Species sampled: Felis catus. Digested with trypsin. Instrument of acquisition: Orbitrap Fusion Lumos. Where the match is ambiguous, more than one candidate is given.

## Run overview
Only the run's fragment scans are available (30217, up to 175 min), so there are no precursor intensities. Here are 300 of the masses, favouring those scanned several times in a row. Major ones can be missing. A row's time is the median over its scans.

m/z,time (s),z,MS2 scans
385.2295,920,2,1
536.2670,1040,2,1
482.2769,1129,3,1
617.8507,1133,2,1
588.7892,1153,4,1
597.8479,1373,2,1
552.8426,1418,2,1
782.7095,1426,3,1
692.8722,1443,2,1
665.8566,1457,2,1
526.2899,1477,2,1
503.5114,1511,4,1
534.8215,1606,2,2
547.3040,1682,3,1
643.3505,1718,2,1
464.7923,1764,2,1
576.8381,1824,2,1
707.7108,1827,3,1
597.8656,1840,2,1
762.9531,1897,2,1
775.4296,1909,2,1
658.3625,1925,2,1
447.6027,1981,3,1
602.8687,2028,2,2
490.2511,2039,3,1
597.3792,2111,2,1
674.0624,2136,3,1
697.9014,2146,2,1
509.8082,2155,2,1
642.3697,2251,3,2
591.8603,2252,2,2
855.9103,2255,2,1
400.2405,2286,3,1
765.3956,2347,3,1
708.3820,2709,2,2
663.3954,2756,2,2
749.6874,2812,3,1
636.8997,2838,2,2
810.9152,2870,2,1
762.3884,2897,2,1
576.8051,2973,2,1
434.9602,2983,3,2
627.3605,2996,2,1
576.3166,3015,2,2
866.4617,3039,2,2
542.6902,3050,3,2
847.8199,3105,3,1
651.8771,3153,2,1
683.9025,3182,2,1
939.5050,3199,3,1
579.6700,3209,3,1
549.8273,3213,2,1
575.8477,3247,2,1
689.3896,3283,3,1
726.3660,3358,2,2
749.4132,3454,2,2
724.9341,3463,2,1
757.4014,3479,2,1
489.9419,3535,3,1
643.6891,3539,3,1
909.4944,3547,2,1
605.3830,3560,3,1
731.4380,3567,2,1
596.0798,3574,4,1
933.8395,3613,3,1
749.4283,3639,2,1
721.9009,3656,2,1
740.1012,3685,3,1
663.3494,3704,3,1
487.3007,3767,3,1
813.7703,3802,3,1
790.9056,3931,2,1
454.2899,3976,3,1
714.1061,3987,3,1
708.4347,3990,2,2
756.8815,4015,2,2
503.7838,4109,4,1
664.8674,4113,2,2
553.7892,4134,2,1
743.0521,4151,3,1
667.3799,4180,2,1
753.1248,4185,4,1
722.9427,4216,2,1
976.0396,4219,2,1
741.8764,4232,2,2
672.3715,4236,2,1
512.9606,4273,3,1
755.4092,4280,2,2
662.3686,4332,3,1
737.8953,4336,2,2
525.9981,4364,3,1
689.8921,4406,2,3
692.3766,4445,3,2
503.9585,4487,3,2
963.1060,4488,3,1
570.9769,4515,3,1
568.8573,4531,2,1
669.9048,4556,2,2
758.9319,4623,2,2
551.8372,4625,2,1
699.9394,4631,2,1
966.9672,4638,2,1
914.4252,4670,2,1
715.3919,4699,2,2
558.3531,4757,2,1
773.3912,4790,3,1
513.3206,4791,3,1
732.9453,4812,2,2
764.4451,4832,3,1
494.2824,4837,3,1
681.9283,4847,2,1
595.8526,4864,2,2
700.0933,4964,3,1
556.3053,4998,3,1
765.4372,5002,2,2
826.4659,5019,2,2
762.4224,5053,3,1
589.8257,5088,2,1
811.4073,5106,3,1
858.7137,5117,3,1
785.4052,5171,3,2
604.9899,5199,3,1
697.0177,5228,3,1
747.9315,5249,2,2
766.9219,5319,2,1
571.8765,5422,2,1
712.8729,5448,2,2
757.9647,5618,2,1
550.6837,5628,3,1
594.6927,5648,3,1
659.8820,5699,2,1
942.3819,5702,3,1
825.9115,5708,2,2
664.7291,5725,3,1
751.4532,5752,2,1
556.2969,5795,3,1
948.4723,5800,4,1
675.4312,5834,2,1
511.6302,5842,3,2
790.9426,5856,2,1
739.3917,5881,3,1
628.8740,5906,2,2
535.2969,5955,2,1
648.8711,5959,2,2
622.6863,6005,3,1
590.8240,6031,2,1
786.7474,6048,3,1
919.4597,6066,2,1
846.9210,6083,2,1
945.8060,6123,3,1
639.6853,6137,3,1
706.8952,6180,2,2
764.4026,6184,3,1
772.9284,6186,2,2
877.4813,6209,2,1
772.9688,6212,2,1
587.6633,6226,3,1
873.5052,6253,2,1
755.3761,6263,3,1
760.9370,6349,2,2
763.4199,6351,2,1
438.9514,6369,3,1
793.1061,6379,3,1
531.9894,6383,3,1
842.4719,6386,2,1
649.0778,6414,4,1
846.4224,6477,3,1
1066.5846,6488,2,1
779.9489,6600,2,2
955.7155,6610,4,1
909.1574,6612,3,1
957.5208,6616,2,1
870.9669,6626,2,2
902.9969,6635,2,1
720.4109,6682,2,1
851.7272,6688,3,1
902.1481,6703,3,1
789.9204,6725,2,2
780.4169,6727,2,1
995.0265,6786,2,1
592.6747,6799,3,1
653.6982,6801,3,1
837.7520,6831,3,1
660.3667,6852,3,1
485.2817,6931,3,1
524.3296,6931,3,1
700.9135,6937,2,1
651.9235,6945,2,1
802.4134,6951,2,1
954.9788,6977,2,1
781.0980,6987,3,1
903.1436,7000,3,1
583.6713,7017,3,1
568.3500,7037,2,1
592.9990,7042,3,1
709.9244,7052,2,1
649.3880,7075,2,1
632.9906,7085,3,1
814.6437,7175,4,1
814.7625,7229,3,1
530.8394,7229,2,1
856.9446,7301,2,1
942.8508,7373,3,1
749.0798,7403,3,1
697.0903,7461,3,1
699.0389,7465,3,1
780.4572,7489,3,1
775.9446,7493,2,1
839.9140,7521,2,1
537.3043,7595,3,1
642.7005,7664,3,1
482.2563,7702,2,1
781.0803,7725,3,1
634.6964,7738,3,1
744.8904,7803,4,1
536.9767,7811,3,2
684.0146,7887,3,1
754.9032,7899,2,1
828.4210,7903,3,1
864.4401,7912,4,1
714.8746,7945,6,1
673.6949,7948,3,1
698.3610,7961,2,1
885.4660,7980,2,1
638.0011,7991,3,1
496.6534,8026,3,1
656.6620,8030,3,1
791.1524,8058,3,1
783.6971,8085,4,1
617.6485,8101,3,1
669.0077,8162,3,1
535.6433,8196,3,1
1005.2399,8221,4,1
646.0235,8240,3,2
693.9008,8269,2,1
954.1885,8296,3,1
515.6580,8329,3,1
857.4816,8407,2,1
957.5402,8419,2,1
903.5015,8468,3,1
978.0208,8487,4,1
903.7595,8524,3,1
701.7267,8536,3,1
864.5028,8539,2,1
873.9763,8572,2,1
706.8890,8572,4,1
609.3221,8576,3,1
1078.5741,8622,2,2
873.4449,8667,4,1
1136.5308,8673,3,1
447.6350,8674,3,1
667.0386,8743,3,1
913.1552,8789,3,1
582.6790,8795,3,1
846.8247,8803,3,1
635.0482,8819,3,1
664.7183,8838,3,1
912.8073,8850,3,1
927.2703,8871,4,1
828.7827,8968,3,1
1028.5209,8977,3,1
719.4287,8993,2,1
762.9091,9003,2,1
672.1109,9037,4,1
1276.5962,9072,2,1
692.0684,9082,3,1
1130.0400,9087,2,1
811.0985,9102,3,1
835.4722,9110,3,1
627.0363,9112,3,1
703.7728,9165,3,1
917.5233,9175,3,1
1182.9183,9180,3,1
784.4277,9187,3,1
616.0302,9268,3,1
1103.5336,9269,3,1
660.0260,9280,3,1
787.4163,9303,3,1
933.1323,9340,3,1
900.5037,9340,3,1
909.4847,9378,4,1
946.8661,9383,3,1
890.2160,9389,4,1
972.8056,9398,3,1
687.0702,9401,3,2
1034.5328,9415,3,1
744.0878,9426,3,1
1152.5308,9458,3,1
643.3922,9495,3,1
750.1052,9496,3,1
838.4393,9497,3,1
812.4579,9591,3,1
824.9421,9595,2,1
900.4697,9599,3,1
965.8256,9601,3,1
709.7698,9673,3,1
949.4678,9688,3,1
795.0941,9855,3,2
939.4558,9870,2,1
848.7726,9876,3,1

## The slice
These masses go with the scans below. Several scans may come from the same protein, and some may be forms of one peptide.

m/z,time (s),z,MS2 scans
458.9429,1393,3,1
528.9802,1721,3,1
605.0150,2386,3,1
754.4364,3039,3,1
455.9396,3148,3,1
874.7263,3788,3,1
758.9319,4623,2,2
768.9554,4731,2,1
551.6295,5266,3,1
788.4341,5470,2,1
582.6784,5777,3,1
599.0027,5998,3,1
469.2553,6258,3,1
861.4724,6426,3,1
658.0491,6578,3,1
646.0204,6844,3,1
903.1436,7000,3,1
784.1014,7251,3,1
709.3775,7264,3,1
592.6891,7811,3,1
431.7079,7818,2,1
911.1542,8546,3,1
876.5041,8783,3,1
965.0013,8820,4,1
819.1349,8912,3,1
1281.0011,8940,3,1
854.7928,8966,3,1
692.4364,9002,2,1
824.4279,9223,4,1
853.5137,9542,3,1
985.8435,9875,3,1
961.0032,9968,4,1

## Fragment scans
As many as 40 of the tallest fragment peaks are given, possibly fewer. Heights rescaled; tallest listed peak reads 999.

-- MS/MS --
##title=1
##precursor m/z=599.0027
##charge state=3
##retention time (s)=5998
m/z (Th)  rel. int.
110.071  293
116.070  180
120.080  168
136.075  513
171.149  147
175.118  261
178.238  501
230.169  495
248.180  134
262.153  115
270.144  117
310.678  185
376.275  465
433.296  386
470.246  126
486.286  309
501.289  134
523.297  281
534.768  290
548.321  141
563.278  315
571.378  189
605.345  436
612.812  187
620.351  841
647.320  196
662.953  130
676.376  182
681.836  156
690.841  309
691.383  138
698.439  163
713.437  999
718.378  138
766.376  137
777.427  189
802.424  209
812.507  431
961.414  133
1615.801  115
Interpretation: [TMT6plex]-AAEVLVYEAPPPPGR, 99%
Source protein: Anaphase-promoting complex subunit 2 (TMEM210, A0ABI8AL07)
Peak identities: 175.118 y1; 523.297 y5; 262.153 y5++; 620.351 y6; 310.678 y6++; 691.383 y7; 501.289 b3; 713.437 b5; 812.507 b6; 802.424 y8-H2O; 136.075 imm Y; 230.169 cleaved tag

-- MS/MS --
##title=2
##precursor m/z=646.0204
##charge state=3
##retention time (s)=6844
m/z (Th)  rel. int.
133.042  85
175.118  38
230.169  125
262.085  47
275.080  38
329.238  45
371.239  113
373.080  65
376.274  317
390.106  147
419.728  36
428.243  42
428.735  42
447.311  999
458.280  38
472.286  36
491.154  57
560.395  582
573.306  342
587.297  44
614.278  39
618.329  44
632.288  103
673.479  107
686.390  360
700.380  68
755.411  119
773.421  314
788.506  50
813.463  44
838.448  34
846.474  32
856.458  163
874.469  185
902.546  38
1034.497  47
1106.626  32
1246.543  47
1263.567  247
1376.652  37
Interpretation: [TMT6plex]-VEDLSTC[Carbamidomethyl]NDLIAK[TMT6plex], 98%
Source protein: Oxysterol-binding protein (OSBP, A0ABI8APW9)
Peak identities: 376.274 y1; 447.311 y2; 560.395 y3; 673.479 y4; 788.506 y5; 902.546 y6; 329.238 b1; 458.280 b2; 573.306 b3; 686.390 b4; 773.421 b5; 874.469 b6; 1034.497 b7; 1263.567 b9; 1376.652 b10; 755.411 b5-H2O; 856.458 b6-H2O; 1246.543 b9-NH3; 846.474 a6; 262.085 internal-TC[Carbamidomethyl]; 275.080 internal-C[Carbamidomethyl]N; 390.106 internal-C[Carbamidomethyl]ND; 491.154 internal-TC[Carbamidomethyl]ND; 133.042 imm C(cam); 230.169 cleaved tag
Likely also present: [TMT6plex]-GDNALLPIGDLRPVTR (3+, m/z 646.04): 175.118 y1; 472.286 y4; 587.297 b4; 700.380 b5; 813.463 b6

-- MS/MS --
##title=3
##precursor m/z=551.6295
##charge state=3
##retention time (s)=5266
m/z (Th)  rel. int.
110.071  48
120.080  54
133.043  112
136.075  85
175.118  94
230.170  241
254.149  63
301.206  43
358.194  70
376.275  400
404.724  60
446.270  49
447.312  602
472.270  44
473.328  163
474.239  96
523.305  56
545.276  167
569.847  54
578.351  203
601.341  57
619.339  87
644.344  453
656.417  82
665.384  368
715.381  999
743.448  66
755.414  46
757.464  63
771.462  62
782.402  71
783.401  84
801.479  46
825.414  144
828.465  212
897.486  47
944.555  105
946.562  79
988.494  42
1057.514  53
Interpretation: [TMT6plex]-EDAVALC[Carbamidomethyl]SMAK[TMT6plex], 99%
Source protein: Acyl-CoA dehydrogenase family member 8 (ACAD8, A0ABI7XAX1)
Peak identities: 376.275 y1; 447.312 y2; 578.351 y3; 665.384 y4; 825.414 y5; 474.239 b2; 545.276 b3; 644.344 b4; 715.381 b5; 828.465 b6; 988.494 b7; 1057.514 b8-H2O; 133.043 imm C(cam); 230.170 cleaved tag

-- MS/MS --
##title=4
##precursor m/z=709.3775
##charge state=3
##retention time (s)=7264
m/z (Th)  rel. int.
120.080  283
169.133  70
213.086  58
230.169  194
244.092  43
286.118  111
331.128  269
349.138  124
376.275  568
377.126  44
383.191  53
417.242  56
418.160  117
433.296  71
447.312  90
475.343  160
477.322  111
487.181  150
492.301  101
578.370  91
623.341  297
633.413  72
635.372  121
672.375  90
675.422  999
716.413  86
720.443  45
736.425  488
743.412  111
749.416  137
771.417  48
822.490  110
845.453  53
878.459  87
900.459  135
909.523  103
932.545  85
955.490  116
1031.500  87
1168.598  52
Interpretation: [TMT6plex]-NVQAEEMVEFSSGLK[TMT6plex], 90%
Source protein: ATP synthase subunit alpha (ATP5F1A, A0ABI7YD11)
Peak identities: 376.275 y1; 633.413 y4; 720.443 y5; 771.417 b5; 900.459 b6; 1031.500 b7; 120.080 imm F; 230.169 cleaved tag
Likely also present: [TMT6plex]-YVMLPVADQENC[Carbamidomethyl]VK[TMT6plex] (3+, m/z 708.71): 475.343 y2; 492.301 b2; 623.341 b3; 635.372 y3; 736.425 b4; 749.416 y4; 878.459 y5; 932.545 b6

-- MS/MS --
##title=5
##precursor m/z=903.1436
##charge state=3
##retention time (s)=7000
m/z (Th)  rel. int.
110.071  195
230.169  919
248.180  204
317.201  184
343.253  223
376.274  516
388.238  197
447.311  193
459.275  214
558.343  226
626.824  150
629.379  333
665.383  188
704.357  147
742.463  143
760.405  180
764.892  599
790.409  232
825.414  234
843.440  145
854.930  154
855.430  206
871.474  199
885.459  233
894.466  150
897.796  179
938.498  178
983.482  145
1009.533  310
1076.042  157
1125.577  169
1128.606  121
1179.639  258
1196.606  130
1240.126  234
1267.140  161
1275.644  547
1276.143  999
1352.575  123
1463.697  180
Relative to scan 3, this peptide measures about 1054.54 Da heavier. Recurring here: scan 3's y1, y2, y4 and y5.
Interpretation: [TMT6plex]-SAAVALQEEREDAVALC[Carbamidomethyl]SMAK[TMT6plex], 99%
Source protein: Acyl-CoA dehydrogenase family member 8 (ACAD8, A0ABI7XAX1)
Peak identities: 376.274 y1; 447.311 y2; 665.383 y4; 825.414 y5; 938.498 y6; 1009.533 y7; 1179.639 y9; 790.409 y12++; 854.930 y13++; 983.482 y15++; 317.201 b1; 388.238 b2; 459.275 b3; 558.343 b4; 629.379 b5; 742.463 b6; 1128.606 b9; 764.892 b12++; 885.459 b15++; 230.169 cleaved tag; 855.430 y13++ iso1

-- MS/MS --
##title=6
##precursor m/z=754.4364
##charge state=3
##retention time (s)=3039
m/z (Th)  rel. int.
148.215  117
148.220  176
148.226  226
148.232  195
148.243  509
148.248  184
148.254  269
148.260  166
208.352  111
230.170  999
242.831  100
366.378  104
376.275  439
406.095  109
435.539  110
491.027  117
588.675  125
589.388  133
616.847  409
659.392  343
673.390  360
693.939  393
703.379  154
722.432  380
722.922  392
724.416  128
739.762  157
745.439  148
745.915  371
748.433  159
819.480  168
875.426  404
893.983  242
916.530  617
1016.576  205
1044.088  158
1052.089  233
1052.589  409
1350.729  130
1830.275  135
Interpretation: [TMT6plex]-TSGVEGDK[TMT6plex]IPTENVK[TMT6plex], 99%
Source protein: dolichyl-phosphate-mannose--protein mannosyltransferase (TMTC3, A0ABI7XFI9)
Peak identities: 376.275 y1; 589.388 y3; 819.480 y5; 916.530 y6; 693.939 y8++; 703.379 b5; 875.426 b7; 616.847 b8++; 673.390 b9++; 893.983 b13++; 748.433 precursor-H2O+++; 230.170 cleaved tag

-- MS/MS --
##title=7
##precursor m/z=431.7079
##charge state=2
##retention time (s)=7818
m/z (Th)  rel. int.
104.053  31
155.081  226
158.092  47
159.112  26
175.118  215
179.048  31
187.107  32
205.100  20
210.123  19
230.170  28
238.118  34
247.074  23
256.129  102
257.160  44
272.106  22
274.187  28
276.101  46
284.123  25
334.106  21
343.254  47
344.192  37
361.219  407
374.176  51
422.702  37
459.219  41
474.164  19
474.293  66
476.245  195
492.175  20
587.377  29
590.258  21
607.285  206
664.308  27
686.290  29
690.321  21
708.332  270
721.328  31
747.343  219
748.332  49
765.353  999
Interpretation: no confident match

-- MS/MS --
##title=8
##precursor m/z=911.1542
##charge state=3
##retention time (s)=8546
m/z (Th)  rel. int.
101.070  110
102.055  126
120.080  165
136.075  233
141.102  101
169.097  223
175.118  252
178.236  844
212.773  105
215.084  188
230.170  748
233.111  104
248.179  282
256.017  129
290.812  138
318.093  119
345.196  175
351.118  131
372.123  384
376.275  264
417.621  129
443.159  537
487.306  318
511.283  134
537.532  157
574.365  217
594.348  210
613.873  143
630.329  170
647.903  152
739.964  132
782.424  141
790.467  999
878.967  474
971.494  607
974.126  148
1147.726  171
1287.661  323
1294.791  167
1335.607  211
Interpretation: [TMT6plex]-DGIDDESYEAIFK[TMT6plex]PVMSK[TMT6plex], 90%
Source protein: a variant or close relative of Histone deacetylase 2 (HDAC2, A0ABI7X931)
Peak identities: 376.275 y1; 594.348 y3; 790.467 y5; 1147.726 y6; 574.365 y6++; 1294.791 y7; 647.903 y7++; 739.964 y9++; 345.196 b1; 630.329 b4; 971.494 b13++; 487.306 a3; 102.055 imm E; 120.080 imm F; 136.075 imm Y; 230.170 cleaved tag

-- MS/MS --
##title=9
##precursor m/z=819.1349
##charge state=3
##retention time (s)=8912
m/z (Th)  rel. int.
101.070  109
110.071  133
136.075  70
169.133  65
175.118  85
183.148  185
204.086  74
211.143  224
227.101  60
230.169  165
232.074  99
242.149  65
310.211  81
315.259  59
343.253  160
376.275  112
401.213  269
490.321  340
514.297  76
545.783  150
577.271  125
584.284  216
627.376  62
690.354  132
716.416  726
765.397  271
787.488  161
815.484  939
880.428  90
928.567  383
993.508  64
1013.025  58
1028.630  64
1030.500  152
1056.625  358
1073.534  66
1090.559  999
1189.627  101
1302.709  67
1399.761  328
Interpretation: [TMT6plex]-IFPEVIQPLVPLDNHIPER, 99%
Source protein: Syndecan/Neurexin domain-containing protein (SDC4, A0ABI8A6R7)
Peak identities: 175.118 y1; 401.213 y3; 514.297 y4; 765.397 y6; 880.428 y7; 993.508 y8; 1090.559 y9; 545.783 y9++; 1189.627 y10; 1302.709 y11; 1399.761 y12; 343.253 b1; 490.321 b2; 716.416 b4; 815.484 b5; 928.567 b6; 1056.625 b7; 1073.534 y9-NH3; 315.259 a1; 787.488 a5; 1028.630 a7; 183.148 internal-PL-CO; 211.143 internal-PL; 227.101 internal-PE; 242.149 internal-IQ; 310.211 internal-PLV; 577.271 internal-PLDNH; 690.354 internal-PLDNHI; 101.070 imm Q; 110.071 imm H; 230.169 cleaved tag

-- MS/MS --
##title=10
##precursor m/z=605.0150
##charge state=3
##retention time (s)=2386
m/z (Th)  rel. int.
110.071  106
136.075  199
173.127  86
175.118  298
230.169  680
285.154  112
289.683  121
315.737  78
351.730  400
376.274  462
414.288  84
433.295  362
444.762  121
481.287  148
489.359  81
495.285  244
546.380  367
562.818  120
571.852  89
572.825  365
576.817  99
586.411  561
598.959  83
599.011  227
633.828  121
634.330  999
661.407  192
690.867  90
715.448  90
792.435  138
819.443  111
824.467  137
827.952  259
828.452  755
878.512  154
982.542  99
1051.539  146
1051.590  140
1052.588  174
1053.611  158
Interpretation: [TMT6plex]-K[TMT6plex]DEGTYDLGK[TMT6plex], 99%
Source protein: Syndecan/Neurexin domain-containing protein (SDC4, A0ABI8A6R7)
Peak identities: 376.274 y1; 433.295 y2; 546.380 y3; 661.407 y4; 824.467 y5; 982.542 y7; 351.730 b2++; 444.762 b4++; 495.285 b5++; 576.817 b6++; 634.330 b7++; 690.867 b8++; 599.011 precursor-H2O+++; 136.075 imm Y; 230.169 cleaved tag

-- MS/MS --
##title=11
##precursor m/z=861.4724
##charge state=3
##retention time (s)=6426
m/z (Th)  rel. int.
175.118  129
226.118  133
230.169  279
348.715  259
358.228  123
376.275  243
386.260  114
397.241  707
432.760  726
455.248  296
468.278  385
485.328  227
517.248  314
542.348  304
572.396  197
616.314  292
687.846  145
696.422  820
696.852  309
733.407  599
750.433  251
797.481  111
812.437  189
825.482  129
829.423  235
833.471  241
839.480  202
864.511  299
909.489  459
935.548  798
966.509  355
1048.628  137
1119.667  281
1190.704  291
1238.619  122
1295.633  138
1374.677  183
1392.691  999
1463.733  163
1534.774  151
Interpretation: [TMT6plex]-GVVGPGPAAIAAPGGGGTGPPVVGGGGGGR, 99%
Source protein: Oxysterol-binding protein (OSBP, A0ABI8APW9)
Peak identities: 175.118 y1; 517.248 y7; 616.314 y8; 812.437 y10; 909.489 y11; 455.248 y11++; 966.509 y12; 1238.619 y16; 1295.633 y17; 1392.691 y18; 696.852 y18++; 1463.733 y19; 1534.774 y20; 386.260 b2; 485.328 b3; 542.348 b4; 696.422 b6; 864.511 b8; 935.548 b9; 1048.628 b10; 1119.667 b11; 1190.704 b12; 1374.677 y18-H2O; 687.846 y18-H2O++; 226.118 internal-GPA; 230.169 cleaved tag

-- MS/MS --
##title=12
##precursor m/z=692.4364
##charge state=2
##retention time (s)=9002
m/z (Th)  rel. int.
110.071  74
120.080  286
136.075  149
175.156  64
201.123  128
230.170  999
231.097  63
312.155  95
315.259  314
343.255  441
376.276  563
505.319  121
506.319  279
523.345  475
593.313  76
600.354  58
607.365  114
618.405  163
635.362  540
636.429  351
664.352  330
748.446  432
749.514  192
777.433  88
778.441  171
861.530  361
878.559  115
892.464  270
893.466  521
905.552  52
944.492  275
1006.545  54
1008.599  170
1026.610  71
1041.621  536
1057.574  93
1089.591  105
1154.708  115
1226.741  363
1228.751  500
Interpretation: [TMT6plex]-IYELLFK[TMT6plex], 99%
Source protein: Small ribosomal subunit protein eS10 (A0ABI8ABG1)
Peak identities: 376.276 y1; 523.345 y2; 636.429 y3; 749.514 y4; 878.559 y5; 1041.621 y6; 343.255 b1; 506.319 b2; 635.362 b3; 748.446 b4; 861.530 b5; 1008.599 b6; 315.259 a1; 607.365 a3; 120.080 imm F; 136.075 imm Y; 230.170 cleaved tag

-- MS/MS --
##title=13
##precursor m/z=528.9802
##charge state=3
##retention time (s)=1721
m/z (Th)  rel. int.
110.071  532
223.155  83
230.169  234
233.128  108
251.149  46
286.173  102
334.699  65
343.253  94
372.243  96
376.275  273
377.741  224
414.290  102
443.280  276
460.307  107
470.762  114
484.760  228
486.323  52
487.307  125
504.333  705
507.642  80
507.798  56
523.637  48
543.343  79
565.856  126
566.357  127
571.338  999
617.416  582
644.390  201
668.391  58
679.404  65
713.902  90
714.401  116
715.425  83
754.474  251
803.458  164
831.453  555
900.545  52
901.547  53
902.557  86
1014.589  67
Interpretation: [TMT6plex]-AAAQPYHIQK[TMT6plex], 99%
Source protein: Long-chain-fatty-acid--CoA ligase ACSBG1 (ACSBG1, A0ABI7Z3X1)
Peak identities: 376.275 y1; 504.333 y2; 617.416 y3; 754.474 y4; 377.741 y4++; 1014.589 y6; 507.798 y6++; 372.243 b2; 443.280 b3; 571.338 b4; 668.391 b5; 831.453 b6; 484.760 b7++; 486.323 y2-H2O; 487.307 y2-NH3; 543.343 a4; 803.458 a6; 223.155 internal-HI-CO; 251.149 internal-HI; 110.071 imm H; 230.169 cleaved tag

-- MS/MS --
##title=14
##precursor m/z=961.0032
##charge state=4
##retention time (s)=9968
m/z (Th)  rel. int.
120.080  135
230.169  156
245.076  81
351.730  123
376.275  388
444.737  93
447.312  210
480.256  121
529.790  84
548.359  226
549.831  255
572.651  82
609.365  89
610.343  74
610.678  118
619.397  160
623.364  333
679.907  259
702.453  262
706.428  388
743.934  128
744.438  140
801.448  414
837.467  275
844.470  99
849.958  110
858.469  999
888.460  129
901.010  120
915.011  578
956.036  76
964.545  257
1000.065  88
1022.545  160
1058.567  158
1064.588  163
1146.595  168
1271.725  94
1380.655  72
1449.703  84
Interpretation: [TMT6plex]-K[TMT6plex]DPEGLFLQDNIVAEFSVDENGQMSATAK[TMT6plex], 99%
Source protein: Retinol binding protein 4 (RBP4, M5AXY1)
Peak identities: 376.275 y1; 447.312 y2; 548.359 y3; 619.397 y4; 706.428 y5; 837.467 y6; 1022.545 y8; 1380.655 y11; 702.453 b2; 351.730 b2++; 549.831 b6++; 623.364 b7++; 679.907 b8++; 743.934 b9++; 801.448 b10++; 858.469 b11++; 915.011 b12++; 964.545 b13++; 1000.065 b14++; 1064.588 b15++; 849.958 b11-NH3++; 956.036 b13-NH3++; 245.076 internal-DE; 120.080 imm F; 230.169 cleaved tag; 744.438 b9++ iso1

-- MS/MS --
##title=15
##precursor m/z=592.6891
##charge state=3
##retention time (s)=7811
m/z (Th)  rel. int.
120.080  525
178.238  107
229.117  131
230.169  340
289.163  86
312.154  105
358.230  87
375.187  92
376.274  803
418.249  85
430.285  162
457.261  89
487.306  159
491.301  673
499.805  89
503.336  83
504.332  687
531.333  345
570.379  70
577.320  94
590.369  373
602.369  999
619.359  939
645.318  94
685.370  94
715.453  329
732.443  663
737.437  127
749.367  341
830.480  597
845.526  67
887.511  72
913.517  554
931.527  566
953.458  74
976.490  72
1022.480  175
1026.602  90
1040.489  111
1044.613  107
Interpretation: [TMT6plex]-TSIAIDTIIN[Deamidated]QK[TMT6plex], 99%
Source protein: ATP synthase subunit alpha (ATP5F1A, A0ABI7YD11)
Peak identities: 376.274 y1; 504.332 y2; 619.359 y3; 732.443 y4; 845.526 y5; 418.249 b2; 531.333 b3; 602.369 b4; 715.453 b5; 830.480 b6; 931.527 b7; 1044.613 b8; 487.306 y2-NH3; 913.517 b7-H2O; 1026.602 b8-H2O; 503.336 a3; 229.117 internal-ID; 230.169 cleaved tag

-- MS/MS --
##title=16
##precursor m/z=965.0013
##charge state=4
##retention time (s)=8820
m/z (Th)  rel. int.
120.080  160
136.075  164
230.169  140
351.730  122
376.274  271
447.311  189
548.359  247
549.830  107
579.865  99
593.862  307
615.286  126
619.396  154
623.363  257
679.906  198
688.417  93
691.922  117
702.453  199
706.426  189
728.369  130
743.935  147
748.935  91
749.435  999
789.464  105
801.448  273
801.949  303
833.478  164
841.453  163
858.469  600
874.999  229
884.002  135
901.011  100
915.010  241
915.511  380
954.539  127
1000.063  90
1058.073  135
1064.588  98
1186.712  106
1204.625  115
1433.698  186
Compared with scan 14, the neutral mass is about 15.99 Da heavier. The peaks in common include that scan's b12++, b14++, b15++, y1, y2, y3, y4 and y5.
Interpretation: [TMT6plex]-K[TMT6plex]DPEGLFLQDNIVAEFSVDENGQM[Oxidation]SATAK[TMT6plex], 99%
Source protein: Retinol binding protein 4 (RBP4, M5AXY1)
Peak identities: 376.274 y1; 447.311 y2; 548.359 y3; 619.396 y4; 706.426 y5; 702.453 b2; 351.730 b2++; 549.830 b6++; 623.363 b7++; 679.906 b8++; 743.935 b9++; 801.448 b10++; 858.469 b11++; 915.010 b12++; 1000.063 b14++; 1064.588 b15++; 688.417 y5-H2O; 789.464 y6-CH4SO; 120.080 imm F; 230.169 cleaved tag; 801.949 b10++ iso1; 915.511 b12++ iso1

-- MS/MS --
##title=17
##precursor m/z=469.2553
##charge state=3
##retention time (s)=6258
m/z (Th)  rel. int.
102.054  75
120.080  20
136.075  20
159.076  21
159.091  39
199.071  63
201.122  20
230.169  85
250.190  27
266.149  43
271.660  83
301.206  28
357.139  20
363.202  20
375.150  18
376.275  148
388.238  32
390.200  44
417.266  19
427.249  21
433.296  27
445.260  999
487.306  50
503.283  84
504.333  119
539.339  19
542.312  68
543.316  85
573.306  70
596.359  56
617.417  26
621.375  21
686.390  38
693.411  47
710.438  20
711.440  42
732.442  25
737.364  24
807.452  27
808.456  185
Interpretation: SADTLWDIQK[TMT6plex], 99%
Source protein: L-lactate dehydrogenase (LDHB, A0ABI7YQD8)
Peak identities: 376.275 y1; 504.333 y2; 617.417 y3; 732.442 y4; 159.076 b2; 375.150 b4; 487.306 y2-NH3; 357.139 b4-H2O; 159.091 imm W; 230.169 cleaved tag

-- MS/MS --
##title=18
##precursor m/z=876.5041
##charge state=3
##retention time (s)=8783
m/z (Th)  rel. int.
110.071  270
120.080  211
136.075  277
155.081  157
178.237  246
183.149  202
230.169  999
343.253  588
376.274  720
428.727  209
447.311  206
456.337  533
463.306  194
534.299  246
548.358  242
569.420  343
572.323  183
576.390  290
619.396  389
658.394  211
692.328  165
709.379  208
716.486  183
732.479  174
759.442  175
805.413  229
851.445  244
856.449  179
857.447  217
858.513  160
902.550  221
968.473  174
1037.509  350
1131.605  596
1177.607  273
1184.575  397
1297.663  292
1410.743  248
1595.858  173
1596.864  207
Interpretation: [TMT6plex]-LLSDTVASDPGILQQQLATAK[TMT6plex], 99%
Source protein: Microtubule actin crosslinking factor 1 (MACF1, A0ABI8AGN4)
Peak identities: 376.274 y1; 447.311 y2; 548.358 y3; 619.396 y4; 732.479 y5; 343.253 b1; 456.337 b2; 658.394 b4; 759.442 b5; 858.513 b6; 1131.605 b9; 230.169 cleaved tag

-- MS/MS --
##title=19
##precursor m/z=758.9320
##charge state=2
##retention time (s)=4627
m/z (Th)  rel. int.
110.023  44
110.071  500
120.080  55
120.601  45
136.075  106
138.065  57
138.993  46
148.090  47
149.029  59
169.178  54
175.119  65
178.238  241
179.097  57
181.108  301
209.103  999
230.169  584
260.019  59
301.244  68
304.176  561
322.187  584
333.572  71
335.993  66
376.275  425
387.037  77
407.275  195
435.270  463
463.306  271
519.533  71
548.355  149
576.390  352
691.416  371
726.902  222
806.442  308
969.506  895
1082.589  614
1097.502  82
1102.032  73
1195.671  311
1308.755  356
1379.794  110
Interpretation: HALIIYDDLSK[TMT6plex], 99%
Source protein: ATP synthase subunit alpha (ATP5F1A, A0ABI7YD11)
Peak identities: 376.275 y1; 463.306 y2; 576.390 y3; 691.416 y4; 806.442 y5; 969.506 y6; 1082.589 y7; 1195.671 y8; 1308.755 y9; 1379.794 y10; 209.103 b2; 322.187 b3; 435.270 b4; 548.355 b5; 304.176 b3-H2O; 181.108 a2; 407.275 a4; 110.071 imm H; 136.075 imm Y; 230.169 cleaved tag

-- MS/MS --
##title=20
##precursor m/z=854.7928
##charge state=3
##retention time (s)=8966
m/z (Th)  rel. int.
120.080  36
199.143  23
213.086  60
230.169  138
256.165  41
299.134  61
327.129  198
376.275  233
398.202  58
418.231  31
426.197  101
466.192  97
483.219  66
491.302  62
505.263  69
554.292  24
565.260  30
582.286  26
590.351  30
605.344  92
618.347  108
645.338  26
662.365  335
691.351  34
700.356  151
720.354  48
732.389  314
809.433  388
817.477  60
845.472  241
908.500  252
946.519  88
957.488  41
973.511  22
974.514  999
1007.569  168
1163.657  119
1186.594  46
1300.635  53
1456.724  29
Interpretation: [TMT6plex]-GMSLNLEPDNVGVVVFGNDK[TMT6plex], 99%
Source protein: ATP synthase subunit alpha (ATP5F1A, A0ABI7YD11)
Peak identities: 376.275 y1; 491.302 y2; 605.344 y3; 662.365 y4; 809.433 y5; 908.500 y6; 1007.569 y7; 1163.657 y9; 418.231 b2; 505.263 b3; 618.347 b4; 732.389 b5; 845.472 b6; 974.514 b7; 1186.594 b9; 1300.635 b10; 1456.724 b12; 645.338 y4-NH3; 957.488 b7-NH3; 590.351 a4; 817.477 a6; 946.519 a7; 199.143 internal-VV; 213.086 internal-PD; 256.165 internal-VGV; 327.129 internal-PDN; 426.197 internal-PDNV; 483.219 internal-PDNVG; 582.286 internal-PDNVGV; 120.080 imm F; 230.169 cleaved tag

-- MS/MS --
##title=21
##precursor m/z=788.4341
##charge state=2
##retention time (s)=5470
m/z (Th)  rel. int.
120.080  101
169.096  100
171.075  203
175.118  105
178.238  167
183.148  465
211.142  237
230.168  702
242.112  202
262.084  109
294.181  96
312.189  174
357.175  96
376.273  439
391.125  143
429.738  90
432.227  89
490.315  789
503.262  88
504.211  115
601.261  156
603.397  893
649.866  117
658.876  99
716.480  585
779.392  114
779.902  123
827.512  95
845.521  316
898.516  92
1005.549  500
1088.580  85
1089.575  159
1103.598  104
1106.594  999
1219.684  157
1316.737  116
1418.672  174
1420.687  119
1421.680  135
Interpretation: [TMT6plex]-EENEELINK[TMT6plex], 85% or none of these, 15%
Source protein: GP-PDE domain-containing protein (TRIB1, A0ABI7ZV15)
Peak identities: 376.273 y1; 490.315 y2; 603.397 y3; 716.480 y4; 845.521 y5; 827.512 y5-H2O; 230.168 cleaved tag

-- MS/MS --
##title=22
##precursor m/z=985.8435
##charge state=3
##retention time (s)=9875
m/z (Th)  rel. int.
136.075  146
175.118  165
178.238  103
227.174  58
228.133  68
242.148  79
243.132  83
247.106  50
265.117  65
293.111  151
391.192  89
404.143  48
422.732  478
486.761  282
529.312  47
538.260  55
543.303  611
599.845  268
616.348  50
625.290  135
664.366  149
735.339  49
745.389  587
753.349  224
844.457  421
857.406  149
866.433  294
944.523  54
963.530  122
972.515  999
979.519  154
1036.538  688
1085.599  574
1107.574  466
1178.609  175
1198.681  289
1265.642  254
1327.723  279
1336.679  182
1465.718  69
Interpretation: [TMT6plex]-LEGSEVQLLEYEASAAGLIQSFSER, 99%
Source protein: Dipeptidyl aminopeptidase III (P3H1, A0ABI8ASH2)
Peak identities: 175.118 y1; 391.192 y3; 538.260 y4; 625.290 y5; 753.349 y6; 866.433 y7; 979.519 y8; 1036.538 y9; 1107.574 y10; 1178.609 y11; 1265.642 y12; 1336.679 y13; 1465.718 y14; 529.312 b3; 616.348 b4; 745.389 b5; 844.457 b6; 972.515 b7; 1085.599 b8; 1198.681 b9; 1327.723 b10; 735.339 y6-H2O; 944.523 a7; 227.174 internal-LL; 228.133 internal-VQ; 242.148 internal-QL; 243.132 internal-LE; 265.117 internal-EY-CO; 293.111 internal-EY; 136.075 imm Y

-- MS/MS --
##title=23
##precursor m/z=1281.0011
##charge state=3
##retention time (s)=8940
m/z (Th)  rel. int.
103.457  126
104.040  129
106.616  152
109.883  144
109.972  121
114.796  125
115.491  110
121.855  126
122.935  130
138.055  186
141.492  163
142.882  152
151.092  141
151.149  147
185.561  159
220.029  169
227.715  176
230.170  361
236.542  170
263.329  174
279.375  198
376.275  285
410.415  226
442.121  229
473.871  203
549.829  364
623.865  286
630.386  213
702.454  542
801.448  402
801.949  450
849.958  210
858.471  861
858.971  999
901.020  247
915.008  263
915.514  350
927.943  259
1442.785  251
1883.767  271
Same neutral mass as scan 14, at another charge, but 17 min earlier. Recurring here: that scan's b2, b6++, b10++, b11++, b12++ and y1.
Interpretation: [TMT6plex]-K[TMT6plex]DPEGLFLQDNIVAEFSVDENGQMSATAK[TMT6plex], 60% or none of these, 40%
Source protein: Retinol binding protein 4 (RBP4, M5AXY1), if the peptide is right
Peak identities: 376.275 y1; 702.454 b2; 549.829 b6++; 801.448 b10++; 858.471 b11++; 915.008 b12++; 849.958 b11-NH3++; 230.170 cleaved tag; 801.949 b10++ iso1; 858.971 b11++ iso1; 915.514 b12++ iso1

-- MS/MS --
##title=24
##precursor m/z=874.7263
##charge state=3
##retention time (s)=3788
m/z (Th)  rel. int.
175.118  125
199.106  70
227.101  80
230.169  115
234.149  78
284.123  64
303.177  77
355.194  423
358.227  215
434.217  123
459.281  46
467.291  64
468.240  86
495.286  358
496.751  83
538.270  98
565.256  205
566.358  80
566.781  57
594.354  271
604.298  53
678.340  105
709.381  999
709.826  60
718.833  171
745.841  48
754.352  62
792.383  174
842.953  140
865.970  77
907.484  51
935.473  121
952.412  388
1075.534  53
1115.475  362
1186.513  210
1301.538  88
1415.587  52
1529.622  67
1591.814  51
Interpretation: [TMT6plex]-QHVDPEGTGGNDAYC[Carbamidomethyl]NLMMQR, 99%
Source protein: Ribonuclease 4 (RNASE4, A0ABI7XWQ2)
Peak identities: 175.118 y1; 303.177 y2; 434.217 y3; 565.256 y4; 678.340 y5; 792.383 y6; 952.412 y7; 1115.475 y8; 1186.513 y9; 1301.538 y10; 1415.587 y11; 1529.622 y13; 358.227 b1; 495.286 b2; 594.354 b3; 709.381 b4; 355.194 b4++; 935.473 b6; 468.240 b6++; 496.751 b7++; 604.298 b10++; 718.833 b12++; 754.352 b13++; 1075.534 b8-H2O; 538.270 b8-H2O++; 566.781 b9-H2O++; 709.826 b12-H2O++; 745.841 b13-NH3++; 467.291 a2; 566.358 a3; 907.484 a6; 199.106 internal-PE-CO; 227.101 internal-PE; 284.123 internal-PEG; 230.169 cleaved tag

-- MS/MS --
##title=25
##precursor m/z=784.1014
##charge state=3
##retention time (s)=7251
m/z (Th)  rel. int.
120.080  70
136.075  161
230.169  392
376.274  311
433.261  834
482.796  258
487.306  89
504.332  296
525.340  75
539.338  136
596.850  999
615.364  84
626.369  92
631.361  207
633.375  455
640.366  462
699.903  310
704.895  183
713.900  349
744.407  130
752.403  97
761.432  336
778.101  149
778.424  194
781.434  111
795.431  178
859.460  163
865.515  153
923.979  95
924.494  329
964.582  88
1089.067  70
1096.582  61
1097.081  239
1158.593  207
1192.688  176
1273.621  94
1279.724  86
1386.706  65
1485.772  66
Interpretation: [TMT6plex]-YK[TMT6plex]DVIDSFYQEQK[TMT6plex], 99%
Source protein: Long-chain-fatty-acid--CoA ligase ACSBG1 (ACSBG1, A0ABI7Z3X1)
Peak identities: 376.274 y1; 504.332 y2; 633.375 y3; 761.432 y4; 924.494 y5; 1158.593 y7; 1273.621 y8; 1386.706 y9; 1485.772 y10; 865.515 b3; 433.261 b3++; 964.582 b4; 482.796 b4++; 539.338 b5++; 1192.688 b6; 596.850 b6++; 1279.724 b7; 640.366 b7++; 713.900 b8++; 795.431 b9++; 859.460 b10++; 923.979 b11++; 487.306 y2-NH3; 615.364 y3-H2O; 744.407 y4-NH3; 631.361 b7-H2O++; 704.895 b8-H2O++; 778.101 precursor-H2O+++; 778.424 precursor-NH3+++; 120.080 imm F; 136.075 imm Y; 230.169 cleaved tag

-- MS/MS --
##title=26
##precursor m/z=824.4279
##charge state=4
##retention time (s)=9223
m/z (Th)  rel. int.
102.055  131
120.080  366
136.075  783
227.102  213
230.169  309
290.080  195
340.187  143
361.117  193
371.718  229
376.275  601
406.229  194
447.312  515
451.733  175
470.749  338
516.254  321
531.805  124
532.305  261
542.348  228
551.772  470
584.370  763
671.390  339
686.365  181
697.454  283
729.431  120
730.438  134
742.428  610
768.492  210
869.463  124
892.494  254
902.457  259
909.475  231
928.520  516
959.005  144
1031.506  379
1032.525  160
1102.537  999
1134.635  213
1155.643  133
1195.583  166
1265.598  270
Interpretation: [TMT6plex]-ALQEAC[Carbamidomethyl]EAYLVGLFEDTNLC[Carbamidomethyl]AIHAK[TMT6plex], 99%
Source protein: Core Histone H2A/H2B/H3 domain-containing protein (A0ABI7YTW4)
Peak identities: 376.275 y1; 447.312 y2; 584.370 y3; 697.454 y4; 768.492 y5; 928.520 y6; 1155.643 y8; 686.365 y10++; 909.475 y14++; 959.005 y15++; 542.348 b3; 671.390 b4; 742.428 b5; 902.457 b6; 1031.506 b7; 1102.537 b8; 1265.598 b9; 290.080 internal-C[Carbamidomethyl]E; 361.117 internal-EAC[Carbamidomethyl]; 102.055 imm E; 120.080 imm F; 136.075 imm Y; 230.169 cleaved tag

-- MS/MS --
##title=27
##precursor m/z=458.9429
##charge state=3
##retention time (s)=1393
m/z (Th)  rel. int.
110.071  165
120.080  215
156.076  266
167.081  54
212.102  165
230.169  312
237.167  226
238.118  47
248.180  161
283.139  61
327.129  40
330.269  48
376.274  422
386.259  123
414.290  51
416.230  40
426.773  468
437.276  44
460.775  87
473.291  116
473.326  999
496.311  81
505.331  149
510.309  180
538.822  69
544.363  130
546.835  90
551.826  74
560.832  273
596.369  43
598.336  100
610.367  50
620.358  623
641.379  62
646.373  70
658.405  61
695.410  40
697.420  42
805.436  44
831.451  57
Interpretation: FK[TMT6plex]DPNAPK[TMT6plex], 99%
Source protein: HMG box domain-containing protein (HMGB1, A0ABI7ZXN5)
Peak identities: 376.274 y1; 473.326 y2; 237.167 y2++; 544.363 y3; 658.405 y4; 505.331 b2; 620.358 b3; 831.451 b5; 416.230 b5++; 641.379 y4-NH3; 212.102 internal-PN; 283.139 internal-PNA; 327.129 internal-DPN; 473.291 internal-K[TMT6plex]D; 120.080 imm F; 230.169 cleaved tag

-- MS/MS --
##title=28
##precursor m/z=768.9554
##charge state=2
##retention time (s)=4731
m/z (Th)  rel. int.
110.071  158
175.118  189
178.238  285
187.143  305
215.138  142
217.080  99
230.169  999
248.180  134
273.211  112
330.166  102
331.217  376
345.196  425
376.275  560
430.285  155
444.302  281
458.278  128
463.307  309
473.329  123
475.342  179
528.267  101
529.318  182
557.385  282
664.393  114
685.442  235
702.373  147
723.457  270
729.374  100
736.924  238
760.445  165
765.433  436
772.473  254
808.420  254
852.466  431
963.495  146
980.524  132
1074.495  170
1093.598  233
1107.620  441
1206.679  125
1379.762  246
Interpretation: [TMT6plex]-TILQSPYEK[TMT6plex], 99%
Source protein: Syntrophin beta 1 (SNTB1, A0ABI7Y0W7)
Peak identities: 376.275 y1; 765.433 y4; 852.466 y5; 980.524 y6; 1093.598 y7; 1206.679 y8; 331.217 b1; 444.302 b2; 557.385 b3; 685.442 b4; 772.473 b5; 963.495 y6-NH3; 760.445 precursor-NH3++; 230.169 cleaved tag

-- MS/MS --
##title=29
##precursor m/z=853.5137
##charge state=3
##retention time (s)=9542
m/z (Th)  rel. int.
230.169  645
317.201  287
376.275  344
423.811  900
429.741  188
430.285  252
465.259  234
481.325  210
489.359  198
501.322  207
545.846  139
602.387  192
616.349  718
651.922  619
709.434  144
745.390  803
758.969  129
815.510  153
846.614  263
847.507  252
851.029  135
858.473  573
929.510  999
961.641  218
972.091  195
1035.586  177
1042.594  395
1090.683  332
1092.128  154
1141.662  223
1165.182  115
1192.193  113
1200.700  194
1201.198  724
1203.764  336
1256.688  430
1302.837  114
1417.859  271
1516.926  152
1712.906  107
Interpretation: [TMT6plex]-SLADELALVDVLEDK[TMT6plex]LK[TMT6plex], 99%
Source protein: L-lactate dehydrogenase (LDHB, A0ABI7YQD8)
Peak identities: 376.275 y1; 489.359 y2; 846.614 y3; 423.811 y3++; 961.641 y4; 481.325 y4++; 1090.683 y5; 545.846 y5++; 1203.764 y6; 602.387 y6++; 1302.837 y7; 651.922 y7++; 1417.859 y8; 709.434 y8++; 1516.926 y9; 758.969 y9++; 815.510 y10++; 851.029 y11++; 972.091 y13++; 317.201 b1; 430.285 b2; 501.322 b3; 616.349 b4; 745.390 b5; 858.473 b6; 929.510 b7; 1042.594 b8; 1141.662 b9; 1256.688 b10; 1712.906 b14; 1035.586 b15++; 1092.128 b16++; 847.507 precursor-H2O+++; 230.169 cleaved tag

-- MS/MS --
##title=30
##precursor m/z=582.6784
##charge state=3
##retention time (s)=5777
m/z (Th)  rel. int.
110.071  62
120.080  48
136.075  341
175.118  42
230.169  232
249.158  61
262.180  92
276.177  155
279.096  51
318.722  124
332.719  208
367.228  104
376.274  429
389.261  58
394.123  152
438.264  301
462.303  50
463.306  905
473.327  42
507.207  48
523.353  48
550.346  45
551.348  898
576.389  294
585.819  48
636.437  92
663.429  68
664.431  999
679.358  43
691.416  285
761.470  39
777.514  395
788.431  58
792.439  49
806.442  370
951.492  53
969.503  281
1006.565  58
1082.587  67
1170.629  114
Against scan 19, the neutral mass is about 229.16 Da heavier. Shared peaks include scan 19's y1, y2, y3, y4, y5, y6 and y7. Moved by the same mass: scan 19's b2 to 438.264, b3 to 551.348, b4 to 664.431, b5 to 777.514.
Interpretation: [TMT6plex]-HALIIYDDLSK[TMT6plex], 99%
Source protein: ATP synthase subunit alpha (ATP5F1A, A0ABI7YD11)
Peak identities: 376.274 y1; 463.306 y2; 576.389 y3; 691.416 y4; 806.442 y5; 969.503 y6; 1082.587 y7; 367.228 b1; 438.264 b2; 551.348 b3; 276.177 b3++; 664.431 b4; 332.719 b4++; 777.514 b5; 389.261 b5++; 1170.629 b8; 585.819 b8++; 788.431 y5-H2O; 951.492 y6-H2O; 523.353 a3; 636.437 a4; 279.096 internal-YD; 394.123 internal-YDD; 507.207 internal-IYDD; 110.071 imm H; 136.075 imm Y; 230.169 cleaved tag

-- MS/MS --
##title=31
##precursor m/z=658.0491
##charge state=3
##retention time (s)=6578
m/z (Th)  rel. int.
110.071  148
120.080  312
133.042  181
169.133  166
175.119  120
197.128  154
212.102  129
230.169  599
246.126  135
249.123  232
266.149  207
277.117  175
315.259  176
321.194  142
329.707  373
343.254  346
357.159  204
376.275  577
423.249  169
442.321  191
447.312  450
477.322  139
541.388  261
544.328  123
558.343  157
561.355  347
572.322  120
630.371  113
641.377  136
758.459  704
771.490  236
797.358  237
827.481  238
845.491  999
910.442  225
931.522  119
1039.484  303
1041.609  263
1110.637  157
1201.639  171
Interpretation: [TMT6plex]-LSQTVSPVC[Carbamidomethyl]LPNAK[TMT6plex], 99%
Source protein: chymotrypsin (LOC101091168, A0ABI7W2C9)
Peak identities: 376.275 y1; 447.312 y2; 561.355 y3; 329.707 y4++; 771.490 y5; 931.522 y6; 343.254 b1; 558.343 b3; 758.459 b5; 845.491 b6; 1041.609 b8; 1201.639 b9; 544.328 y3-NH3; 321.194 y4-NH3++; 641.377 b4-H2O; 827.481 b6-H2O; 315.259 a1; 169.133 internal-PV-CO; 197.128 internal-PV; 212.102 internal-PN; 357.159 internal-PVC[Carbamidomethyl]; 133.042 imm C(cam); 230.169 cleaved tag

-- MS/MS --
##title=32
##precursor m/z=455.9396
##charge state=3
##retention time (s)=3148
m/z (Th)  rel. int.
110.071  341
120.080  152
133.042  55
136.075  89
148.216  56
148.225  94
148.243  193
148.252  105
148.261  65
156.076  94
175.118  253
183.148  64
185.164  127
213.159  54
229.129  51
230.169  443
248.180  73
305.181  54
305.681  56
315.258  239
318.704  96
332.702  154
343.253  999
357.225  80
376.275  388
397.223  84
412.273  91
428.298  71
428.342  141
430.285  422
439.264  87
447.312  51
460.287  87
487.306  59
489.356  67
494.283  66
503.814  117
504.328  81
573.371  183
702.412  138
Interpretation: [TMT6plex]-LSPHELTALR, 99%
Source protein: Microtubule actin crosslinking factor 1 (MACF1, A0ABI8AGN4)
Peak identities: 175.118 y1; 460.287 y4; 573.371 y5; 702.412 y6; 343.253 b1; 430.285 b2; 332.702 b4++; 397.223 b5++; 412.273 b2-H2O; 315.258 a1; 110.071 imm H; 230.169 cleaved tag

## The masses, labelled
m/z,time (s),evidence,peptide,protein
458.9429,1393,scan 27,FK[TMT6plex]DPNAPK[TMT6plex],HMGB1
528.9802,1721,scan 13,[TMT6plex]-AAAQPYHIQK[TMT6plex],ACSBG1
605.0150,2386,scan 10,[TMT6plex]-K[TMT6plex]DEGTYDLGK[TMT6plex],SDC4
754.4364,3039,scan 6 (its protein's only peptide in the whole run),[TMT6plex]-TSGVEGDK[TMT6plex]IPTENVK[TMT6plex],TMTC3 (rests on one peptide)
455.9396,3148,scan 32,[TMT6plex]-LSPHELTALR,MACF1
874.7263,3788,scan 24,[TMT6plex]-QHVDPEGTGGNDAYC[Carbamidomethyl]NLMMQR,RNASE4
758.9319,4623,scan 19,HALIIYDDLSK[TMT6plex],ATP5F1A
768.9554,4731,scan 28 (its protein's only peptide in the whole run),[TMT6plex]-TILQSPYEK[TMT6plex],SNTB1 (rests on one peptide)
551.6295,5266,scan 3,[TMT6plex]-EDAVALC[Carbamidomethyl]SMAK[TMT6plex],ACAD8
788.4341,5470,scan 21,[TMT6plex]-EENEELINK[TMT6plex],TRIB1
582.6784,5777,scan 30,[TMT6plex]-HALIIYDDLSK[TMT6plex],ATP5F1A
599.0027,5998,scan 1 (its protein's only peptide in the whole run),[TMT6plex]-AAEVLVYEAPPPPGR,TMEM210 (rests on one peptide)
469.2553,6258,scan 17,SADTLWDIQK[TMT6plex],LDHB
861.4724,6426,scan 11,[TMT6plex]-GVVGPGPAAIAAPGGGGTGPPVVGGGGGGR,OSBP
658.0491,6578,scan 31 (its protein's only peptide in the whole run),[TMT6plex]-LSQTVSPVC[Carbamidomethyl]LPNAK[TMT6plex],chymotrypsin (A0ABI7W2C9) (rests on one peptide)
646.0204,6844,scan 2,[TMT6plex]-VEDLSTC[Carbamidomethyl]NDLIAK[TMT6plex],OSBP
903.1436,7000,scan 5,[TMT6plex]-SAAVALQEEREDAVALC[Carbamidomethyl]SMAK[TMT6plex],ACAD8
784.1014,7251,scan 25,[TMT6plex]-YK[TMT6plex]DVIDSFYQEQK[TMT6plex],ACSBG1
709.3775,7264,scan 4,[TMT6plex]-NVQAEEMVEFSSGLK[TMT6plex],ATP5F1A
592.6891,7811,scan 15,[TMT6plex]-TSIAIDTIIN[Deamidated]QK[TMT6plex],ATP5F1A
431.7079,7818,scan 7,unassigned,-
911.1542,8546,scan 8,[TMT6plex]-DGIDDESYEAIFK[TMT6plex]PVMSK[TMT6plex],a variant or close relative of HDAC2
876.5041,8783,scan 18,[TMT6plex]-LLSDTVASDPGILQQQLATAK[TMT6plex],MACF1
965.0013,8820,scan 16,[TMT6plex]-K[TMT6plex]DPEGLFLQDNIVAEFSVDENGQM[Oxidation]SATAK[TMT6plex],RBP4
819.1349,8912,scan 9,[TMT6plex]-IFPEVIQPLVPLDNHIPER,SDC4
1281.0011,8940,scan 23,[TMT6plex]-K[TMT6plex]DPEGLFLQDNIVAEFSVDENGQMSATAK[TMT6plex] (uncertain),"RBP4, if the peptide is right"
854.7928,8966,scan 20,[TMT6plex]-GMSLNLEPDNVGVVVFGNDK[TMT6plex],ATP5F1A
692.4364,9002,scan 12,[TMT6plex]-IYELLFK[TMT6plex],Small ribosomal subunit protein eS10 (A0ABI8ABG1)
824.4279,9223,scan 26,[TMT6plex]-ALQEAC[Carbamidomethyl]EAYLVGLFEDTNLC[Carbamidomethyl]AIHAK[TMT6plex],Core Histone H2A/H2B/H3 domain-containing protein (A0ABI7YTW4)
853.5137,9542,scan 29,[TMT6plex]-SLADELALVDVLEDK[TMT6plex]LK[TMT6plex],LDHB
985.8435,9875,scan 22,[TMT6plex]-LEGSEVQLLEYEASAAGLIQSFSER,P3H1
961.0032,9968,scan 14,[TMT6plex]-K[TMT6plex]DPEGLFLQDNIVAEFSVDENGQMSATAK[TMT6plex],RBP4

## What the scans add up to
- Scans 2 and 11: 2 peptides of Oxysterol-binding protein (OSBP, A0ABI8APW9). These scans cover residues 8-37 and 219-231 of its 808 residues.
- Scans 3 and 5: 2 peptides of Acyl-CoA dehydrogenase family member 8 (ACAD8, A0ABI7XAX1). These scans cover residues 335-355 of its 415 residues.
- Scans 4, 15, 19, 20 and 30: 4 peptides of ATP synthase subunit alpha (ATP5F1A, A0ABI7YD11). These scans cover residues 89-123, 219-230 and 306-316 of its 553 residues.
- Scans 9 and 10: 2 peptides of Syndecan/Neurexin domain-containing protein (SDC4, A0ABI8A6R7). These scans cover residues 83-101 and 184-193 of its 207 residues.
- Scans 13 and 25: 2 peptides of Long-chain-fatty-acid--CoA ligase ACSBG1 (ACSBG1, A0ABI7Z3X1). These scans cover residues 740-749 and 779-791 of its 792 residues.
- Scans 17 and 29: 2 peptides of L-lactate dehydrogenase (LDHB, A0ABI7YQD8). These scans cover residues 61-77 and 337-346 of its 351 residues.
- Scans 18 and 32: 2 peptides of Microtubule actin crosslinking factor 1 (MACF1, A0ABI8AGN4). These scans cover residues 3722-3731 and 4049-4069 of its 7584 residues.